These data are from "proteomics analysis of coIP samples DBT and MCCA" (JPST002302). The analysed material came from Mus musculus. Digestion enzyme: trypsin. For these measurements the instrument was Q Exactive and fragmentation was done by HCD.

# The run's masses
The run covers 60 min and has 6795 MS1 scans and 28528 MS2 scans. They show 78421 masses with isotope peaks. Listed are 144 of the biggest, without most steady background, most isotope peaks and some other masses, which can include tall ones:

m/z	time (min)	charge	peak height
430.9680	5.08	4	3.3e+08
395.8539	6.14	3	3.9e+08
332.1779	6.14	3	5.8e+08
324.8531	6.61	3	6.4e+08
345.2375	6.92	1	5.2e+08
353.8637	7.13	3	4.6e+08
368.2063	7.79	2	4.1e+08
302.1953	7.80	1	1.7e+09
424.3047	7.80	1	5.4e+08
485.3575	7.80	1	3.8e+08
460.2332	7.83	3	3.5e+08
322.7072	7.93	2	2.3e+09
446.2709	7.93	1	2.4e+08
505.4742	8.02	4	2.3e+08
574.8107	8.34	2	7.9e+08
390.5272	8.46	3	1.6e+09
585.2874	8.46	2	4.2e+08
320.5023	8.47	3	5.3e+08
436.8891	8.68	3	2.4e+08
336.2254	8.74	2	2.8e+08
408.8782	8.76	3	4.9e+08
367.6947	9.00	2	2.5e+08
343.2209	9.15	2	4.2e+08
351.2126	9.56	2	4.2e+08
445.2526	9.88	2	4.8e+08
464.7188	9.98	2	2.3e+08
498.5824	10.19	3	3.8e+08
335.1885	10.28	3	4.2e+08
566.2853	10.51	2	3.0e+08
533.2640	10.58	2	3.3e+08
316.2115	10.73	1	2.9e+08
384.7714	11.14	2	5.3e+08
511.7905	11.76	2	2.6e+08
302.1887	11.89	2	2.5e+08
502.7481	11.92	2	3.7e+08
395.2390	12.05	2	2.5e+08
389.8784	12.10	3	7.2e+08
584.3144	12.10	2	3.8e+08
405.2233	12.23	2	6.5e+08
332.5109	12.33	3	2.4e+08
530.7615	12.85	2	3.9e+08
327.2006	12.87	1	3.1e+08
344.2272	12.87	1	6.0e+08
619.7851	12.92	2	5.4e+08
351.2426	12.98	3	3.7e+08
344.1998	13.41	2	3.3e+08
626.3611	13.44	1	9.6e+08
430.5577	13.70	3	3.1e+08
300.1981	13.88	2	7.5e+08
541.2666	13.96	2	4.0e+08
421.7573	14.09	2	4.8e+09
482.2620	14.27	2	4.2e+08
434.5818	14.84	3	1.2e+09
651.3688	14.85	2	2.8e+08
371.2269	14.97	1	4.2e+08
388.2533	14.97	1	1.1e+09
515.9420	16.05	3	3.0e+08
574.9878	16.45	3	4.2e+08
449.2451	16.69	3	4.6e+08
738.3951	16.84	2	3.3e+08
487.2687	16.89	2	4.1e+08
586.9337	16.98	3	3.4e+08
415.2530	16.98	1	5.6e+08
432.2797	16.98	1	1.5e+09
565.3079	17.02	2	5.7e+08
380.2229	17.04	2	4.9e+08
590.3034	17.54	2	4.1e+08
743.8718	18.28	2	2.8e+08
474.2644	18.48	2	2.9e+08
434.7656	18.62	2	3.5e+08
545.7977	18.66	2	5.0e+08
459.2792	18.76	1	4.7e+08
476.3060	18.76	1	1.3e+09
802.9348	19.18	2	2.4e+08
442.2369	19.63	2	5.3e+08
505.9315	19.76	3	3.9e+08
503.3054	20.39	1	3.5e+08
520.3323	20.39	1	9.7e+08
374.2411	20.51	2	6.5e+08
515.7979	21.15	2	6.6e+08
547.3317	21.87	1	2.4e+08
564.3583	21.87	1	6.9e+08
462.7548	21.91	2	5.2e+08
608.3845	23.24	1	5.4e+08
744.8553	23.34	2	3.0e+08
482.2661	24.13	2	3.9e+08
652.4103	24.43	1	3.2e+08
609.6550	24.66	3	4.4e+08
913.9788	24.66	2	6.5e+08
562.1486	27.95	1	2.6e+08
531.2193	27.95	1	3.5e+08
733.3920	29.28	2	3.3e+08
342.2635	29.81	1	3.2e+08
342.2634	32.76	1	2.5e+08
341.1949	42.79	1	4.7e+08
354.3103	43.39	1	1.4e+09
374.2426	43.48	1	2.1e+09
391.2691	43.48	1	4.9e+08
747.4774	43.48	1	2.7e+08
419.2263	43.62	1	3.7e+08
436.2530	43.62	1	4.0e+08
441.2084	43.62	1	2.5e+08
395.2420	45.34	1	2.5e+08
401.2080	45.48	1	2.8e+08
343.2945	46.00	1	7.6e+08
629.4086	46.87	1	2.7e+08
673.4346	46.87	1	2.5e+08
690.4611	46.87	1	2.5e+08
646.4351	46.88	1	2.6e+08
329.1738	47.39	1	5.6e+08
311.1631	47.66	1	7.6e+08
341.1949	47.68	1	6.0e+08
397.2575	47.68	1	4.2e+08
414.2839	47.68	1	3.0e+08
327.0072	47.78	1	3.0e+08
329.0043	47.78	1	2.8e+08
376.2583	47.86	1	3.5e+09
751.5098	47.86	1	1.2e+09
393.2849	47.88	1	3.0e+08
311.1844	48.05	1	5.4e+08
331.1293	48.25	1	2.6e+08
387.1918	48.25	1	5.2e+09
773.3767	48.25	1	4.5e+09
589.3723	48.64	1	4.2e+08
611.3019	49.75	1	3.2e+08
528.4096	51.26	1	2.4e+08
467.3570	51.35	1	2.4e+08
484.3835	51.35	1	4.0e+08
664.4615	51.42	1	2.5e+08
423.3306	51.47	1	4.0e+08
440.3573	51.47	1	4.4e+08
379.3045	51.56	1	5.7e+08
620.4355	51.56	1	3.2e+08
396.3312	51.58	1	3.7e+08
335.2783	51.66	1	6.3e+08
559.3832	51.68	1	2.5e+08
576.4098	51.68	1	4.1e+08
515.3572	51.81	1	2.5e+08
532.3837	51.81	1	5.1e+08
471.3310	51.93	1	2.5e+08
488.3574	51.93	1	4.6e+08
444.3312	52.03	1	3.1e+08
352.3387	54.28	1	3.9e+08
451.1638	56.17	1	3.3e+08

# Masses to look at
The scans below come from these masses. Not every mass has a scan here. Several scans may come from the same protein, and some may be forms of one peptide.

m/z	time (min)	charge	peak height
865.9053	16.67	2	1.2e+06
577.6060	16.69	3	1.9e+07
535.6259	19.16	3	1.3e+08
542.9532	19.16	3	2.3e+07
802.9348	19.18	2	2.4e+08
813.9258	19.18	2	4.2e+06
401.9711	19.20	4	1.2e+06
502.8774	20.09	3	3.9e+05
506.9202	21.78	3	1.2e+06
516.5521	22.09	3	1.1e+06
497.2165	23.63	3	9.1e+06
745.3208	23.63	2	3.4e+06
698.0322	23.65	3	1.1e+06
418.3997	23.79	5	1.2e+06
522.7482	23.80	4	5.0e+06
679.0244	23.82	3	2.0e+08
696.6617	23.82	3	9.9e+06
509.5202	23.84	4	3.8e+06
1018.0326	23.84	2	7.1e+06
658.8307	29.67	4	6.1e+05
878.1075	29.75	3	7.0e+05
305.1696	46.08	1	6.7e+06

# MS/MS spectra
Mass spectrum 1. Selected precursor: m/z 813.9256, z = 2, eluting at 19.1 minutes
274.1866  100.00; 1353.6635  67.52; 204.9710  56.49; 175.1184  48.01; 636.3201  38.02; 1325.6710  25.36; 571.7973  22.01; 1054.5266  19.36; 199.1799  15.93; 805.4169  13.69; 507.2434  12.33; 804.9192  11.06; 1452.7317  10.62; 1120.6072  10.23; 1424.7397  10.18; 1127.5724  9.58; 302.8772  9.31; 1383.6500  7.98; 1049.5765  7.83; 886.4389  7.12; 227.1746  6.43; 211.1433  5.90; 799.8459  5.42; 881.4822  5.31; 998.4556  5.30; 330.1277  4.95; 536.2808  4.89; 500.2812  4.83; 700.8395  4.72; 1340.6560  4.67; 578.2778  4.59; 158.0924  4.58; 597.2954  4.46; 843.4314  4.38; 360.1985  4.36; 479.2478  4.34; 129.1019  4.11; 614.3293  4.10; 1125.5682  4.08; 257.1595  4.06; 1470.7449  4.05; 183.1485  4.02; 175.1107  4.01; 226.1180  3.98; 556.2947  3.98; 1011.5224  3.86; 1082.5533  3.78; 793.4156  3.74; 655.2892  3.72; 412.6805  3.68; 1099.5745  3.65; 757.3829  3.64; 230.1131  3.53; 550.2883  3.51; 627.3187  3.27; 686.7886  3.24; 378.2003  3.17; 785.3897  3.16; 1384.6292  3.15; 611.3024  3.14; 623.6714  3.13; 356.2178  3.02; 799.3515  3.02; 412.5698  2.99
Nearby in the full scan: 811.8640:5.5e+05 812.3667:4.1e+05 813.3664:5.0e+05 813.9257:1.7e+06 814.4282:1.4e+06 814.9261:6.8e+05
Hits: {"IIEEAPAPGINPEVR plus a sodium ion in place of a proton (+21.982 Da), site not determined": "fairly confident, 90%"}
Fragment annotation:
158.09: y1-NH3
175.12: y1
199.18: a2
226.12: internal APG
227.17: b2
257.16: y2-NH3
274.19: y2
378.20: b3
479.25: a4
500.28: y4
507.24: b4
578.28: b5
597.30: y5-NH3
614.33: y5
700.84: y13++
757.38: y14++
804.92: precursor-H2O++
805.42: precursor-NH3++
881.48: y8
1049.58: y10
1099.57: a11
1120.61: y11
1127.57: b11
1325.67: a13
1353.66: b13
1383.65: y13-NH3
1424.74: a14
1452.73: b14

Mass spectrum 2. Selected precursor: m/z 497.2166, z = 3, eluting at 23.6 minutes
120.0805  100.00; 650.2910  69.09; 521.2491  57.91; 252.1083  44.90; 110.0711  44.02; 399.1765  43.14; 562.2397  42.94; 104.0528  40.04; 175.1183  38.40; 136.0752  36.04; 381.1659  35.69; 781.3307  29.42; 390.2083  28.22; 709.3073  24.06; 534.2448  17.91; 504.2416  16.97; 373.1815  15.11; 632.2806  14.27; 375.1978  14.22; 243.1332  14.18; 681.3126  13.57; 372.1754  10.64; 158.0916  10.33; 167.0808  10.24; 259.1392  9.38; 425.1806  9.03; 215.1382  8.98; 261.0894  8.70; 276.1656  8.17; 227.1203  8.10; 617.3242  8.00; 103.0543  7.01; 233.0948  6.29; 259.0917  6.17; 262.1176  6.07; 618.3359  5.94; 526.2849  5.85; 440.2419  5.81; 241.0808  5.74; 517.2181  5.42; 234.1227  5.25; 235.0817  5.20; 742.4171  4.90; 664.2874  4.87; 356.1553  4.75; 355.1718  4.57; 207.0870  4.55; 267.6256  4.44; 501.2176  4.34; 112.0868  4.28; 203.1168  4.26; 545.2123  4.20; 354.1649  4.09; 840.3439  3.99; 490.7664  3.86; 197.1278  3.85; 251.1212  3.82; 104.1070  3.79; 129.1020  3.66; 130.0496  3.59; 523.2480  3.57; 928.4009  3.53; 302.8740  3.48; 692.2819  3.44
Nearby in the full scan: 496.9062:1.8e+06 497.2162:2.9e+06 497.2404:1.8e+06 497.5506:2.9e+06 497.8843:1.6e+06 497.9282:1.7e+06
Hits: {"HNFYFMEMNTR": "confident, 99%"}
Fragment annotation:
104.05: M immonium
110.07: H immonium
112.09: R-NH3 immonium
120.08: F immonium
136.08: Y immonium
158.09: y1-NH3
175.12: y1
233.09: internal ME-CO
234.12: internal NF-CO
235.08: b2-NH3
252.11: b2
259.14: y2-NH3
261.09: internal ME
262.12: internal NF
276.17: y2
373.18: y3-NH3
381.17: b3-H2O
390.21: y3
399.18: b3
425.18: internal NFY
521.25: y4
534.24: a4
545.21: b4-NH3
562.24: b4
632.28: y5-H2O
650.29: y5
681.31: a5
692.28: b5-NH3
709.31: b5
781.33: y6
840.34: b6
928.40: y7
Another precursor seems to contribute: IEELEEEIEAER, charge 3, m/z 496.91; its peaks: b2 243.13, b3 372.18, y3 375.20, y4 504.24, y5 617.32

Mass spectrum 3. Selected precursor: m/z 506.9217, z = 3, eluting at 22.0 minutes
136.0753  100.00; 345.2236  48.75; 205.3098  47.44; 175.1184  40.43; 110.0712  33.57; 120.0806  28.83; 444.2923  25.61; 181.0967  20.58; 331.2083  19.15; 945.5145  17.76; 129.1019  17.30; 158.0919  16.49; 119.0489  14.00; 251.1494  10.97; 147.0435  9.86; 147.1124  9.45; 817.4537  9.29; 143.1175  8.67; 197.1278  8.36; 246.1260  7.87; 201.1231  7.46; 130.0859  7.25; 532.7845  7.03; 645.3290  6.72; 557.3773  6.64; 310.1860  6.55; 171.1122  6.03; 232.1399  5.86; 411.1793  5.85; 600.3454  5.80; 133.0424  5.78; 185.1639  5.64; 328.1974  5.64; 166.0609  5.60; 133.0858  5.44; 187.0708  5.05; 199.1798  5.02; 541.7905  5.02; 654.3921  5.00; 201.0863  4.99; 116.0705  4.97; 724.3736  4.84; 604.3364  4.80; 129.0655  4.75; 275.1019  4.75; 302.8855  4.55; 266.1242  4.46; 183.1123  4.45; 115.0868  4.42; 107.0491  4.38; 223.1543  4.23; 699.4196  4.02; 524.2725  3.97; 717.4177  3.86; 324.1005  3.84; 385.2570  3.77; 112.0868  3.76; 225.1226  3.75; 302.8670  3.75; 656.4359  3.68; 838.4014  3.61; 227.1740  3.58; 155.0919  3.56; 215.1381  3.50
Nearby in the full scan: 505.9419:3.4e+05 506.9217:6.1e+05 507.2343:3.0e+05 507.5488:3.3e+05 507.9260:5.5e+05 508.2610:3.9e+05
Hits: {"YC[Carbamidomethyl]LHQYN[Ammonia-loss]IVGLR": "leaning, 70%", "none of these": "doubtful, 30%"}
Fragment annotation:
110.07: H immonium
112.09: R-NH3 immonium
133.04: C(cam) immonium
136.08: Y immonium
143.12: internal GL-CO
158.09: y1-NH3
171.11: internal GL
175.12: y1
223.15: internal LH-CO
251.15: internal LH
266.12: internal HQ
324.10: b2
328.20: y3-NH3
345.22: y3
411.18: internal C[Carbamidomethyl]LH
444.29: y4
541.79: y9++
557.38: y5
654.39: y6
817.45: y7
945.51: y8

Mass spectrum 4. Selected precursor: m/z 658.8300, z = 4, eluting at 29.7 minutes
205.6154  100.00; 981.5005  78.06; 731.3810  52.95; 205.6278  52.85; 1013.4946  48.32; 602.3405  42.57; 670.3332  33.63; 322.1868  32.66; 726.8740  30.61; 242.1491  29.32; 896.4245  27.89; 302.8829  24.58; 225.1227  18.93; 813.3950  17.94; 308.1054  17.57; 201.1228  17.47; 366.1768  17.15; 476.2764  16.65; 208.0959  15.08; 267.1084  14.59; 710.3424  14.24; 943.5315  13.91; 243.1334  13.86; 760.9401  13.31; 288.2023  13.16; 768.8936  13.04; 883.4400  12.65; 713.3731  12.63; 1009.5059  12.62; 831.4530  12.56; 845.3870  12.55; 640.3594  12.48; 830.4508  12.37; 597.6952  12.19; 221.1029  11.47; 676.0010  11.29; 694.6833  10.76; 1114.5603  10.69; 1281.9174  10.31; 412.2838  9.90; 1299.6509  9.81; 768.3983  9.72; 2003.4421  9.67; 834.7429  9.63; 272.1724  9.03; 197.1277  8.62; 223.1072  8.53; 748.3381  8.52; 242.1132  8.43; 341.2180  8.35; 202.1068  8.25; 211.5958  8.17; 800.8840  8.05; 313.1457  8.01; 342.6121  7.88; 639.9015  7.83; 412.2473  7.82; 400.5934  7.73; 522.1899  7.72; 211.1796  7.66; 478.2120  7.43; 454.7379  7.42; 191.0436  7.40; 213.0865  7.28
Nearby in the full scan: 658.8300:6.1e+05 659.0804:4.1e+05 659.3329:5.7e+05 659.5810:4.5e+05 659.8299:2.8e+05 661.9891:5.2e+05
Hits: {"LQVEHPVTEM[Oxidation]ITGTDLVEWQLR + a sodium ion in place of a proton (+21.982 Da) (site open)": "doubtful, 35%", "none of these": "leaning, 65%"}
Fragment annotation:
225.12: b2-NH3
242.15: b2
288.20: y2
341.22: b3
366.18: internal VEH
602.34: y4
670.33: y11++
713.37: y5-H2O
726.87: y12++
731.38: y5
830.45: y6
831.45: y6 isotope
845.39: b15++
943.53: y7
981.50: y17-CH4SO++
1013.49: y17++

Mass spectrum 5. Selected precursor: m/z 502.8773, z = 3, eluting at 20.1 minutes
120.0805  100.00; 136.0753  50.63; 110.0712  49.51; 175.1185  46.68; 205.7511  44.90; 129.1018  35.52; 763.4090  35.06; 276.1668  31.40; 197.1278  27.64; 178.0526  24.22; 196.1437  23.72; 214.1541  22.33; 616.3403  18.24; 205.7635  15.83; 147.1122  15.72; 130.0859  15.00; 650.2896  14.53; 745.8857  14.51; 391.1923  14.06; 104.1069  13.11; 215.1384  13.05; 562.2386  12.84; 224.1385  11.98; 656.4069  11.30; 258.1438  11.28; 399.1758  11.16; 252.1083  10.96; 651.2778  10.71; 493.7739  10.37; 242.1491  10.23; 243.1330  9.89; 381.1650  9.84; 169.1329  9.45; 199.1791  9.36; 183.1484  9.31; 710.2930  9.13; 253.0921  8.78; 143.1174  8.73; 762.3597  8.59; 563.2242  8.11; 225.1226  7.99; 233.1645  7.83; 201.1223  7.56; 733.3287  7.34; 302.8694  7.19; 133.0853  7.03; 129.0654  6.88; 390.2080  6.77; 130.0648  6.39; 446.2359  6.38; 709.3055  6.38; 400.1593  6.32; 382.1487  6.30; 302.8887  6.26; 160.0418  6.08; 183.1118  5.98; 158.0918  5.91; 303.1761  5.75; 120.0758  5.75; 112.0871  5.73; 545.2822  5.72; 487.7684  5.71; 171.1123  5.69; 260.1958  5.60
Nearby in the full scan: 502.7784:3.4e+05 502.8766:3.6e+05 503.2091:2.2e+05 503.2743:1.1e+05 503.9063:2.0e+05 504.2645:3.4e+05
Compared with scan 2, this peptide measures about 16.98 Da heavier. Recurring here: that scan's b2, b3, b4, b5, y1 and y2.
Hits: {"HNFYFM[Oxidation]EMN[Deamidated]TR": "tentative, 50%", "HN[Deamidated]FYFM[Oxidation]EMNTR": "doubtful, 30%", "HNFYFM[Oxidation]EMNTR at M+1": "doubtful, 10%"}
Fragment annotation for the leading candidate:
110.07: H immonium
112.09: R-NH3 immonium
120.08: F immonium
136.08: Y immonium
158.09: y1-NH3
175.12: y1
252.11: b2
276.17: y2
381.17: b3-H2O
382.15: b3-NH3
391.19: y3
399.18: b3
562.24: b4
651.28: y5
709.31: b5

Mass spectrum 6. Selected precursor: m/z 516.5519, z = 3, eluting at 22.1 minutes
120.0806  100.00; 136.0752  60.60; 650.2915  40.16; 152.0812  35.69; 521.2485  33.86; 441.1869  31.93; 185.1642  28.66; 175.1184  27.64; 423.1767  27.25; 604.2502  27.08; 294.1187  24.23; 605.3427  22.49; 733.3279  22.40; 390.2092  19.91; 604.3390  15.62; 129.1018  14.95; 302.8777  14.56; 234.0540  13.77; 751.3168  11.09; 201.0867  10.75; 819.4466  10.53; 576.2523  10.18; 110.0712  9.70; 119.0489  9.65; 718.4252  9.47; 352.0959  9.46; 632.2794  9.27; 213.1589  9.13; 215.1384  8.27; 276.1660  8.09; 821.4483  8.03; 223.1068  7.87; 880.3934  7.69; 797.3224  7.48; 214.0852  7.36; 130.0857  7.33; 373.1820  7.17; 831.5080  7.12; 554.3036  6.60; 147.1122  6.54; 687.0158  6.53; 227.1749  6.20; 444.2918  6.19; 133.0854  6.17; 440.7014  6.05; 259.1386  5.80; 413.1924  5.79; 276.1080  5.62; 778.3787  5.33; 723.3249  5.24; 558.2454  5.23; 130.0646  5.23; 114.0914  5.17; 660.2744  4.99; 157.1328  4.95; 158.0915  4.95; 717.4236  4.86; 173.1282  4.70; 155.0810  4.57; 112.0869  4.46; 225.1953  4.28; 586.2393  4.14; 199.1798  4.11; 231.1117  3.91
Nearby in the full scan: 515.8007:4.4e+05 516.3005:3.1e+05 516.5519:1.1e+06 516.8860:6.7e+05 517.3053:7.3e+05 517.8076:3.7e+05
Compared with scan 2, this peptide measures about 58.01 Da heavier. Shared peaks include that scan's y1, y2, y3, y4 and y5.
Hits: {"[Acetyl]-HNFYFM[Oxidation]EMNTR": "fairly confident, 90%"}
Fragment annotation:
110.07: H immonium
112.09: R-NH3 immonium
120.08: F immonium
136.08: Y immonium
152.08: a1
158.09: y1-NH3
175.12: y1
259.14: y2-NH3
276.11: b2-H2O
276.17: y2
294.12: b2
373.18: y3-NH3
390.21: y3
413.19: a3
423.18: b3-H2O
441.19: b3
521.25: y4
576.25: a4
586.24: b4-H2O
604.25: b4
632.28: y5-H2O
650.29: y5
723.32: a5
733.33: y6-CH4SO
751.32: b5
797.32: y6
880.39: y7-CH4SO

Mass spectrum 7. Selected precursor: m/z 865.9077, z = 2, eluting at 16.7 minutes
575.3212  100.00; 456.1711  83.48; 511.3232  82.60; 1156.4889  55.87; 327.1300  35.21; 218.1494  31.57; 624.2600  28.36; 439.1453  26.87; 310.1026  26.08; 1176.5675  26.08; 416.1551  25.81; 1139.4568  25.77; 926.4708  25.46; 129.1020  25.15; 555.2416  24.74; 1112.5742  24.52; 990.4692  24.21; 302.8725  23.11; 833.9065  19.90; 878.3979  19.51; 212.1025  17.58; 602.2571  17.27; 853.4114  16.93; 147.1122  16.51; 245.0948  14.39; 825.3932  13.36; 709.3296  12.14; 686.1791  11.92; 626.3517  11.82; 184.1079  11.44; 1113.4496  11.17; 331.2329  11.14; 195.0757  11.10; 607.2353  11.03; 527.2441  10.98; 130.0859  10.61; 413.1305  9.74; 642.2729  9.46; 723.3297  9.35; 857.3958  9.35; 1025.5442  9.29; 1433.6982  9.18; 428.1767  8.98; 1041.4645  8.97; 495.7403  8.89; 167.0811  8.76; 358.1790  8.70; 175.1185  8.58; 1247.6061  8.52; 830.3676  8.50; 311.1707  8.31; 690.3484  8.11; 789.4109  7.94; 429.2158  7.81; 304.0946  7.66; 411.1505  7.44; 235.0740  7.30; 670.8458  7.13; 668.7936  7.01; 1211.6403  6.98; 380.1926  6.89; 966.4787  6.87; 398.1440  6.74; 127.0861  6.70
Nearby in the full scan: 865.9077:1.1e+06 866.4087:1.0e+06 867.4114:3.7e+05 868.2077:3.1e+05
Hits: {"[Delta:H(2)C(2)]-QGDEVSVHYDPM[Oxidation]IAK": "fairly confident, 85%", "[Delta:H(2)C(2)]-QGDEVSVHYDP[Oxidation]MIAK": "doubtful, 5%"}
Fragment annotation for the leading candidate:
127.09: a1
129.10: y1-H2O
130.09: y1-NH3
147.11: y1
184.11: a2
195.08: b2-NH3
212.10: b2
218.15: y2
245.09: internal PM[Oxidation]
310.10: b3-NH3
327.13: b3
331.23: y3
358.18: internal PM[Oxidation]I
416.16: internal HYD
428.18: a4
429.22: internal PM[Oxidation]IA
439.15: b4-NH3
456.17: b4
495.74: y8++
511.32: y5-CH4SO
527.24: a5
555.24: b5
575.32: y5
624.26: b6-H2O
626.35: y6-CH4SO
642.27: b6
690.35: y6
723.33: b7-H2O
789.41: y7-CH4SO
833.91: precursor-CH4SO++
853.41: y7
857.40: precursor-NH3++
878.40: b8
926.47: y8-CH4SO
990.47: y8
1025.54: y9-CH4SO
1041.46: b9
1112.57: y10-CH4SO
1139.46: b10-NH3
1156.49: b10
1176.57: y10
1211.64: y11-CH4SO

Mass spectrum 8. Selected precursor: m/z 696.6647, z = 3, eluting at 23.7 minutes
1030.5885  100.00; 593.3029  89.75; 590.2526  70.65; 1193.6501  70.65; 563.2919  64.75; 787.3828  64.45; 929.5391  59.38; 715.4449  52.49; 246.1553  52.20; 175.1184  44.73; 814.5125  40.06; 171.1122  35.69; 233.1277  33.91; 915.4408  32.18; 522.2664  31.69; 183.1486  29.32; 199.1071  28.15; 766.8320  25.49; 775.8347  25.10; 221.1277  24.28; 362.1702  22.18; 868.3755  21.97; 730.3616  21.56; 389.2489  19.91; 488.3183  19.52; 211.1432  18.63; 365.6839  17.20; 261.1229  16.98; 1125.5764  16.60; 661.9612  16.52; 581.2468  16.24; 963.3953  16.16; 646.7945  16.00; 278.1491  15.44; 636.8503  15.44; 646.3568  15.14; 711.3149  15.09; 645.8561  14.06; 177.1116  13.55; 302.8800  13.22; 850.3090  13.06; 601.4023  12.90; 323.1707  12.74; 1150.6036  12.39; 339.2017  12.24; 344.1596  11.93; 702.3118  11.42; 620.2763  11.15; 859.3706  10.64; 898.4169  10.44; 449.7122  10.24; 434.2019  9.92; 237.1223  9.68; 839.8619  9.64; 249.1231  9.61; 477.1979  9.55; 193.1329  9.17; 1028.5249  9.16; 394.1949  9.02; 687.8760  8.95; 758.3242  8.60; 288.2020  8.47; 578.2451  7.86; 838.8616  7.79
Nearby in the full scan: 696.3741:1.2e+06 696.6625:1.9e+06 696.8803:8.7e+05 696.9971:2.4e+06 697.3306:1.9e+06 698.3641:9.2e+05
Hits: {"IPLSQEEIPLQGHAFEAR plus an iron(III) ion in place of three protons (+52.911 Da), site not determined": "fairly confident, 90%"}
Fragment annotation:
175.12: y1
183.15: a2
193.13: b2-H2O
211.14: b2
246.16: y2
339.20: internal PLQ
365.68: y6++
394.19: y7++
449.71: y8-NH3++
522.27: y4
563.29: y10++
593.30: y5
730.36: y6
787.38: y7
850.31: b7
898.42: y8-NH3
915.44: y8
963.40: b8
1028.52: y9
1125.58: y10

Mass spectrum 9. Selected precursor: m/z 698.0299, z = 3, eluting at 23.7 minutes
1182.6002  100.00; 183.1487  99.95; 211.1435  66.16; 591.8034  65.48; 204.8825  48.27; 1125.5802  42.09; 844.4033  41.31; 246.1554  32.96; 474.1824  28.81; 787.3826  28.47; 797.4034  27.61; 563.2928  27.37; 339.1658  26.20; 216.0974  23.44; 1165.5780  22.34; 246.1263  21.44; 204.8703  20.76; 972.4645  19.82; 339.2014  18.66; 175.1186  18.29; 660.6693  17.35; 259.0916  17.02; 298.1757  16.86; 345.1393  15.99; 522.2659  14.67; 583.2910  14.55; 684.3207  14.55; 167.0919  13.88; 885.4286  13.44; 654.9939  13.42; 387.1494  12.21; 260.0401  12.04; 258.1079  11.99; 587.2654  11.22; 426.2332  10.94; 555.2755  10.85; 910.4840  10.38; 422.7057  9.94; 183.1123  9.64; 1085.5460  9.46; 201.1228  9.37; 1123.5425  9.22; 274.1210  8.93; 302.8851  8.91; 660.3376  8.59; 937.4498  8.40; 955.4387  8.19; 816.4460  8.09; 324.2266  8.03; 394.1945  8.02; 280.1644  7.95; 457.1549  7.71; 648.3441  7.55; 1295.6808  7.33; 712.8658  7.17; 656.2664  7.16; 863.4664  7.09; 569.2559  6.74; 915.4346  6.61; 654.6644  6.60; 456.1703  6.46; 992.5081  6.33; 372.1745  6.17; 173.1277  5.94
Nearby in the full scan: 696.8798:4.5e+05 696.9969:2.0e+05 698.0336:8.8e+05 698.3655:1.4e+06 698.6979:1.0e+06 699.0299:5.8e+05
Against scan 8, the neutral mass is about 4.10 Da heavier. Recurring here: that scan's b2, y1, y2 and y4.
Hits: {"IPLSQEEIPLQGH[Carbamidomethyl]AFEAR": "leaning, 75%", "none of these": "doubtful, 25%"}
Fragment annotation:
173.13: internal LS-CO
175.12: y1
183.11: internal LS-H2O
183.15: a2
201.12: internal LS
211.14: b2
216.10: internal SQ
246.16: y2
258.11: internal QE
259.09: internal EE
280.16: internal PLS-H2O
298.18: internal PLS
324.23: b3
339.20: internal PLQ
345.14: internal SQE
372.17: internal EEI
387.15: internal QEE
394.19: y6++
422.71: y7++
426.23: internal PLSQ
474.18: internal SQEE
522.27: y4
555.28: internal PLSQE
583.29: y10-NH3++
591.80: y10++
648.34: y11++
660.34: y17+++
660.67: y17+++ isotope
684.32: internal PLSQEE
712.87: y12++
787.38: y6
797.40: b7
844.40: y7
910.48: b8
955.44: y8-NH3
972.46: y8
1085.55: y9
1165.58: y10-NH3
1182.60: y10
1295.68: y11

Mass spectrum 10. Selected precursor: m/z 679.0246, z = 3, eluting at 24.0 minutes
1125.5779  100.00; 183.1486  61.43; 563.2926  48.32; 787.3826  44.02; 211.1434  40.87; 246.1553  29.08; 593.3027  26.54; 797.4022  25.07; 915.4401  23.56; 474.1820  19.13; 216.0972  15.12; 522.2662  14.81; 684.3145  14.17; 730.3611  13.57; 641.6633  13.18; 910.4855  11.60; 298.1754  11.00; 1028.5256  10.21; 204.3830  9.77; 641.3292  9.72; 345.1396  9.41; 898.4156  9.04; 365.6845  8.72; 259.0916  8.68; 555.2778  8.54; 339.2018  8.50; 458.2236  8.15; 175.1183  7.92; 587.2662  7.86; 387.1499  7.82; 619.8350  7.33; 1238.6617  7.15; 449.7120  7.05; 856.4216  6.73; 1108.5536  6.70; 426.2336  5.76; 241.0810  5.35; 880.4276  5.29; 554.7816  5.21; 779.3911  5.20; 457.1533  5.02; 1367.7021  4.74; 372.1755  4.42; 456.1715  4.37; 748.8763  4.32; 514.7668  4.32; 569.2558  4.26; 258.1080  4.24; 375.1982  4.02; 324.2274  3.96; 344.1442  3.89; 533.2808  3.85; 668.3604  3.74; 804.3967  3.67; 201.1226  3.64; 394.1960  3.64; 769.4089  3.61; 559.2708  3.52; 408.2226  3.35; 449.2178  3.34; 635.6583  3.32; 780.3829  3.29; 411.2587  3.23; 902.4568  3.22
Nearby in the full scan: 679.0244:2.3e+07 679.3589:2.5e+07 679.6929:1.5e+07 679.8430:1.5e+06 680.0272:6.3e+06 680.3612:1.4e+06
Compared with scan 8, the neutral mass is about 52.92 Da lighter. The peaks in common include that scan's y6, y6++, y7, y7++, y8, y9, y10 and y10++. Moved by the same mass: scan 8's b7 to 797.40, b8 to 910.49.
Hits: {"IPLSQEEIPLQGHAFEAR": "confident, 99%"}
Fragment annotation:
175.12: y1
183.15: a2
201.12: internal LS
211.14: b2
216.10: internal SQ
241.08: internal EE-H2O
246.16: y2
258.11: internal QE
259.09: internal EE
298.18: internal PLS
324.23: b3
339.20: internal PLQ
345.14: internal SQE
365.68: y6++
372.18: internal EEI
375.20: y3
387.15: internal QEE
394.20: y7++
411.26: b4
426.23: internal PLSQ
449.22: y8-H2O++
449.71: y8-NH3++
458.22: y8++
474.18: internal SQEE
514.77: y9++
522.27: y4
533.28: internal PLQGH
554.78: y10-NH3++
555.28: internal PLSQE
563.29: y10++
593.30: y5
619.84: y11++
641.33: y17+++
641.66: y17+++ isotope
668.36: b6
684.31: internal PLSQEE
730.36: y6
748.88: y13++
769.41: a7
779.39: b7-H2O
780.38: b7-NH3
787.38: y7
797.40: b7
804.40: y14-NH3++
856.42: y15++
898.42: y8-NH3
910.49: b8
915.44: y8
1028.53: y9
1108.55: y10-NH3
1125.58: y10
1238.66: y11
1367.70: y12

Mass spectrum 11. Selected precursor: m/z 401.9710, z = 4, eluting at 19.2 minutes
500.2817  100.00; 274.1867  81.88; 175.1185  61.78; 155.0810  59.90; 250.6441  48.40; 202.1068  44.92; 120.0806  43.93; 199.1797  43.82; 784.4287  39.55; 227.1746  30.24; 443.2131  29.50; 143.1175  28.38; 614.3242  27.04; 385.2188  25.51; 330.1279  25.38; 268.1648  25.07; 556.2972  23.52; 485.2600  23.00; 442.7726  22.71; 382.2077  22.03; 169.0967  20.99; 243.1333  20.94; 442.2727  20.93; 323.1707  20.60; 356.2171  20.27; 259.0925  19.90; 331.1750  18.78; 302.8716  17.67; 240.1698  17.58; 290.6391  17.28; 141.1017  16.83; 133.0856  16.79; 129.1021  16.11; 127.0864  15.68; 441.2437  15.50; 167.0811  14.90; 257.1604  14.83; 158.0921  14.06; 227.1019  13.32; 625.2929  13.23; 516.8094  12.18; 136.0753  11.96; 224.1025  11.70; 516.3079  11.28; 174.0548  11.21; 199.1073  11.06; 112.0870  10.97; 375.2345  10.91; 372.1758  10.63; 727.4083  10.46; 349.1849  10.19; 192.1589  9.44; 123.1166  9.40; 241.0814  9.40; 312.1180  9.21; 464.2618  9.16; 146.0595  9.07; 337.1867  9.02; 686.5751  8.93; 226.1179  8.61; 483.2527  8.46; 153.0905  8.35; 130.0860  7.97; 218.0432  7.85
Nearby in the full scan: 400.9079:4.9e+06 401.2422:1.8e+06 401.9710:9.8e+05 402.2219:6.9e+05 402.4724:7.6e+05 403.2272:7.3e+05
Against scan 1, the neutral mass is about 21.98 Da lighter. The peaks in common include scan 1's b2, y1, y2, y4 and y5. Moved by the same mass: scan 1's b3 to 356.22, b4 to 485.26, b5 to 556.30.
Hits: {"IIEEAPAPGINPEVR": "confident, 99%"}
Fragment annotation:
112.09: R-NH3 immonium
127.09: internal PG-CO
141.10: internal AP-CO
155.08: internal PG
158.09: y1-NH3
169.10: internal AP
175.12: y1
199.11: internal PE-CO
199.18: a2
226.12: internal APG
227.10: internal PE
227.17: b2
241.08: internal EE-H2O
243.13: internal IE
250.64: y4++
257.16: y2-NH3
259.09: internal EE
268.16: internal PGI
274.19: y2
312.12: internal EEA-H2O
323.17: internal PAPG
330.13: internal EEA
337.19: internal APAP
356.22: b3
372.18: internal IEE
382.21: internal PGIN
385.22: y3-H2O
441.24: y8++
443.21: internal IEEA
483.25: y4-NH3
485.26: b4
500.28: y4
556.30: b5
614.32: y5
727.41: y6
784.43: y7

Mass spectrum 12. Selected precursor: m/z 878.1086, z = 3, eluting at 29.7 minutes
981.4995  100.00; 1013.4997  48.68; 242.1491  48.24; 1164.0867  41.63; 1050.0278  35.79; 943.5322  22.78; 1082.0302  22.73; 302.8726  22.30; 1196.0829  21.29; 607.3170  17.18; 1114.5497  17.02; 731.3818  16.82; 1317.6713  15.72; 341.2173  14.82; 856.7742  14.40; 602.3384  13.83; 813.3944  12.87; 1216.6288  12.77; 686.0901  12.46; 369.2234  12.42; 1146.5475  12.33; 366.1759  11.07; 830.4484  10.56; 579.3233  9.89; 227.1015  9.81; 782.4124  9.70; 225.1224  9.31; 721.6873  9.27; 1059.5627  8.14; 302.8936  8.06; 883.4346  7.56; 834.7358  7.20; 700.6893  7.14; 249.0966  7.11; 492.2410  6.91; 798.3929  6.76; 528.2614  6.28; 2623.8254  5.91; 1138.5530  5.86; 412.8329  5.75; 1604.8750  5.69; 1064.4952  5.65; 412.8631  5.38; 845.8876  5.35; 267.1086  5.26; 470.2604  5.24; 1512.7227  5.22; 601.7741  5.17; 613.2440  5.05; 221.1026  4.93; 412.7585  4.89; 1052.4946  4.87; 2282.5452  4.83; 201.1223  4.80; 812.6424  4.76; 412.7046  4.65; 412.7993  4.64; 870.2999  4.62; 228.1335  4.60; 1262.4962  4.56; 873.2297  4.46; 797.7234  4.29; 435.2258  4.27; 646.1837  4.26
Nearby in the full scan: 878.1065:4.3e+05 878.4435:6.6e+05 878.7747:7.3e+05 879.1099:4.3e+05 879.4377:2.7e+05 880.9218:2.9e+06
Hits: {"LQVEHPVTEM[Oxidation]ITGTDLVEWQLR, carrying a sodium ion in place of a proton (+21.982 Da) at an undetermined site": "fairly confident, 90%"}
Fragment annotation:
225.12: b2-NH3
242.15: b2
341.22: b3
366.18: internal VEH
470.26: b4
528.26: b9++
579.32: a5
601.77: b10++
602.34: y4
607.32: b5
731.38: y5
797.72: y20+++
830.45: y6
856.77: precursor-CH4SO+++
943.53: y7
981.50: y17-CH4SO++
1013.50: y17++
1050.03: y18-CH4SO++
1082.03: y18++
1114.55: y19-CH4SO++
1138.55: b10-CH4SO
1146.55: y19++
1164.09: y20-CH4SO++
1196.08: y20++
1216.63: y10
1317.67: y11

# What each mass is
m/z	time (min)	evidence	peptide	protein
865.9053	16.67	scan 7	[Delta:H(2)C(2)]-QGDEVSVHYDPM[Oxidation]IAK (site uncertain)	Mccc1
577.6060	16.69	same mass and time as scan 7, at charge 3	[Delta:H(2)C(2)]-QGDEVSVHYDPM[Oxidation]IAK (site uncertain)	Mccc1
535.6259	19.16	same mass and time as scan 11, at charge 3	IIEEAPAPGINPEVR	Mccc1
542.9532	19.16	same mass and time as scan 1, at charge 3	IIEEAPAPGINPEVR with a sodium ion in place of a proton (+21.982 Da) (unlocalised)	Mccc1
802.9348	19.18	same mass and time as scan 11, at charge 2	IIEEAPAPGINPEVR	Mccc1
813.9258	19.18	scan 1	IIEEAPAPGINPEVR with a sodium ion in place of a proton (+21.982 Da); the site is not settled	Mccc1
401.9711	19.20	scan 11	IIEEAPAPGINPEVR	Mccc1
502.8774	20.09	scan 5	HNFYFM[Oxidation]EMN[Deamidated]TR (modification uncertain)	Mccc1
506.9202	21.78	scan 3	YC[Carbamidomethyl]LHQYN[Ammonia-loss]IVGLR (uncertain)	Mccc1, if the peptide is right
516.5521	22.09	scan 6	[Acetyl]-HNFYFM[Oxidation]EMNTR	Mccc1
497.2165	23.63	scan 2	HNFYFMEMNTR	Mccc1
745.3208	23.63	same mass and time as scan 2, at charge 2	HNFYFMEMNTR	Mccc1
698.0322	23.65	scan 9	IPLSQEEIPLQGH[Carbamidomethyl]AFEAR (uncertain)	Mccc1, if the peptide is right
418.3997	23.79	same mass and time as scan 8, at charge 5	IPLSQEEIPLQGHAFEAR and an iron(III) ion in place of three protons (+52.911 Da), position not fixed by the fragments	Mccc1
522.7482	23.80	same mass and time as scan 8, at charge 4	IPLSQEEIPLQGHAFEAR with an iron(III) ion in place of three protons (+52.911 Da); the site is not settled	Mccc1
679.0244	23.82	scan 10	IPLSQEEIPLQGHAFEAR	Mccc1
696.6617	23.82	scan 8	IPLSQEEIPLQGHAFEAR, carrying an iron(III) ion in place of three protons (+52.911 Da) at an undetermined site	Mccc1
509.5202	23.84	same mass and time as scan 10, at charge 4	IPLSQEEIPLQGHAFEAR	Mccc1
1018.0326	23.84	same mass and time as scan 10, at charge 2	IPLSQEEIPLQGHAFEAR	Mccc1
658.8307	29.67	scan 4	LQVEHPVTEM[Oxidation]ITGTDLVEWQLR, carrying a sodium ion in place of a proton (+21.982 Da) at an undetermined site (only a guess)	Mccc1, if the peptide is right
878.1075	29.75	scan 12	LQVEHPVTEM[Oxidation]ITGTDLVEWQLR with a sodium ion in place of a proton (+21.982 Da) (unlocalised)	Mccc1
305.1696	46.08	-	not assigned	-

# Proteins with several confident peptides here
- Scans 1, 2, 5, 6, 7, 8, 10, 11 and 12: 5 peptides of Methylcrotonoyl-CoA carboxylase subunit alpha, mitochondrial (Mccc1, Q99MR8). These scans cover residues 281-295, 325-357, 364-381 and 418-432 of its 717 residues. Scans 3, 4 and 9 may belong here too.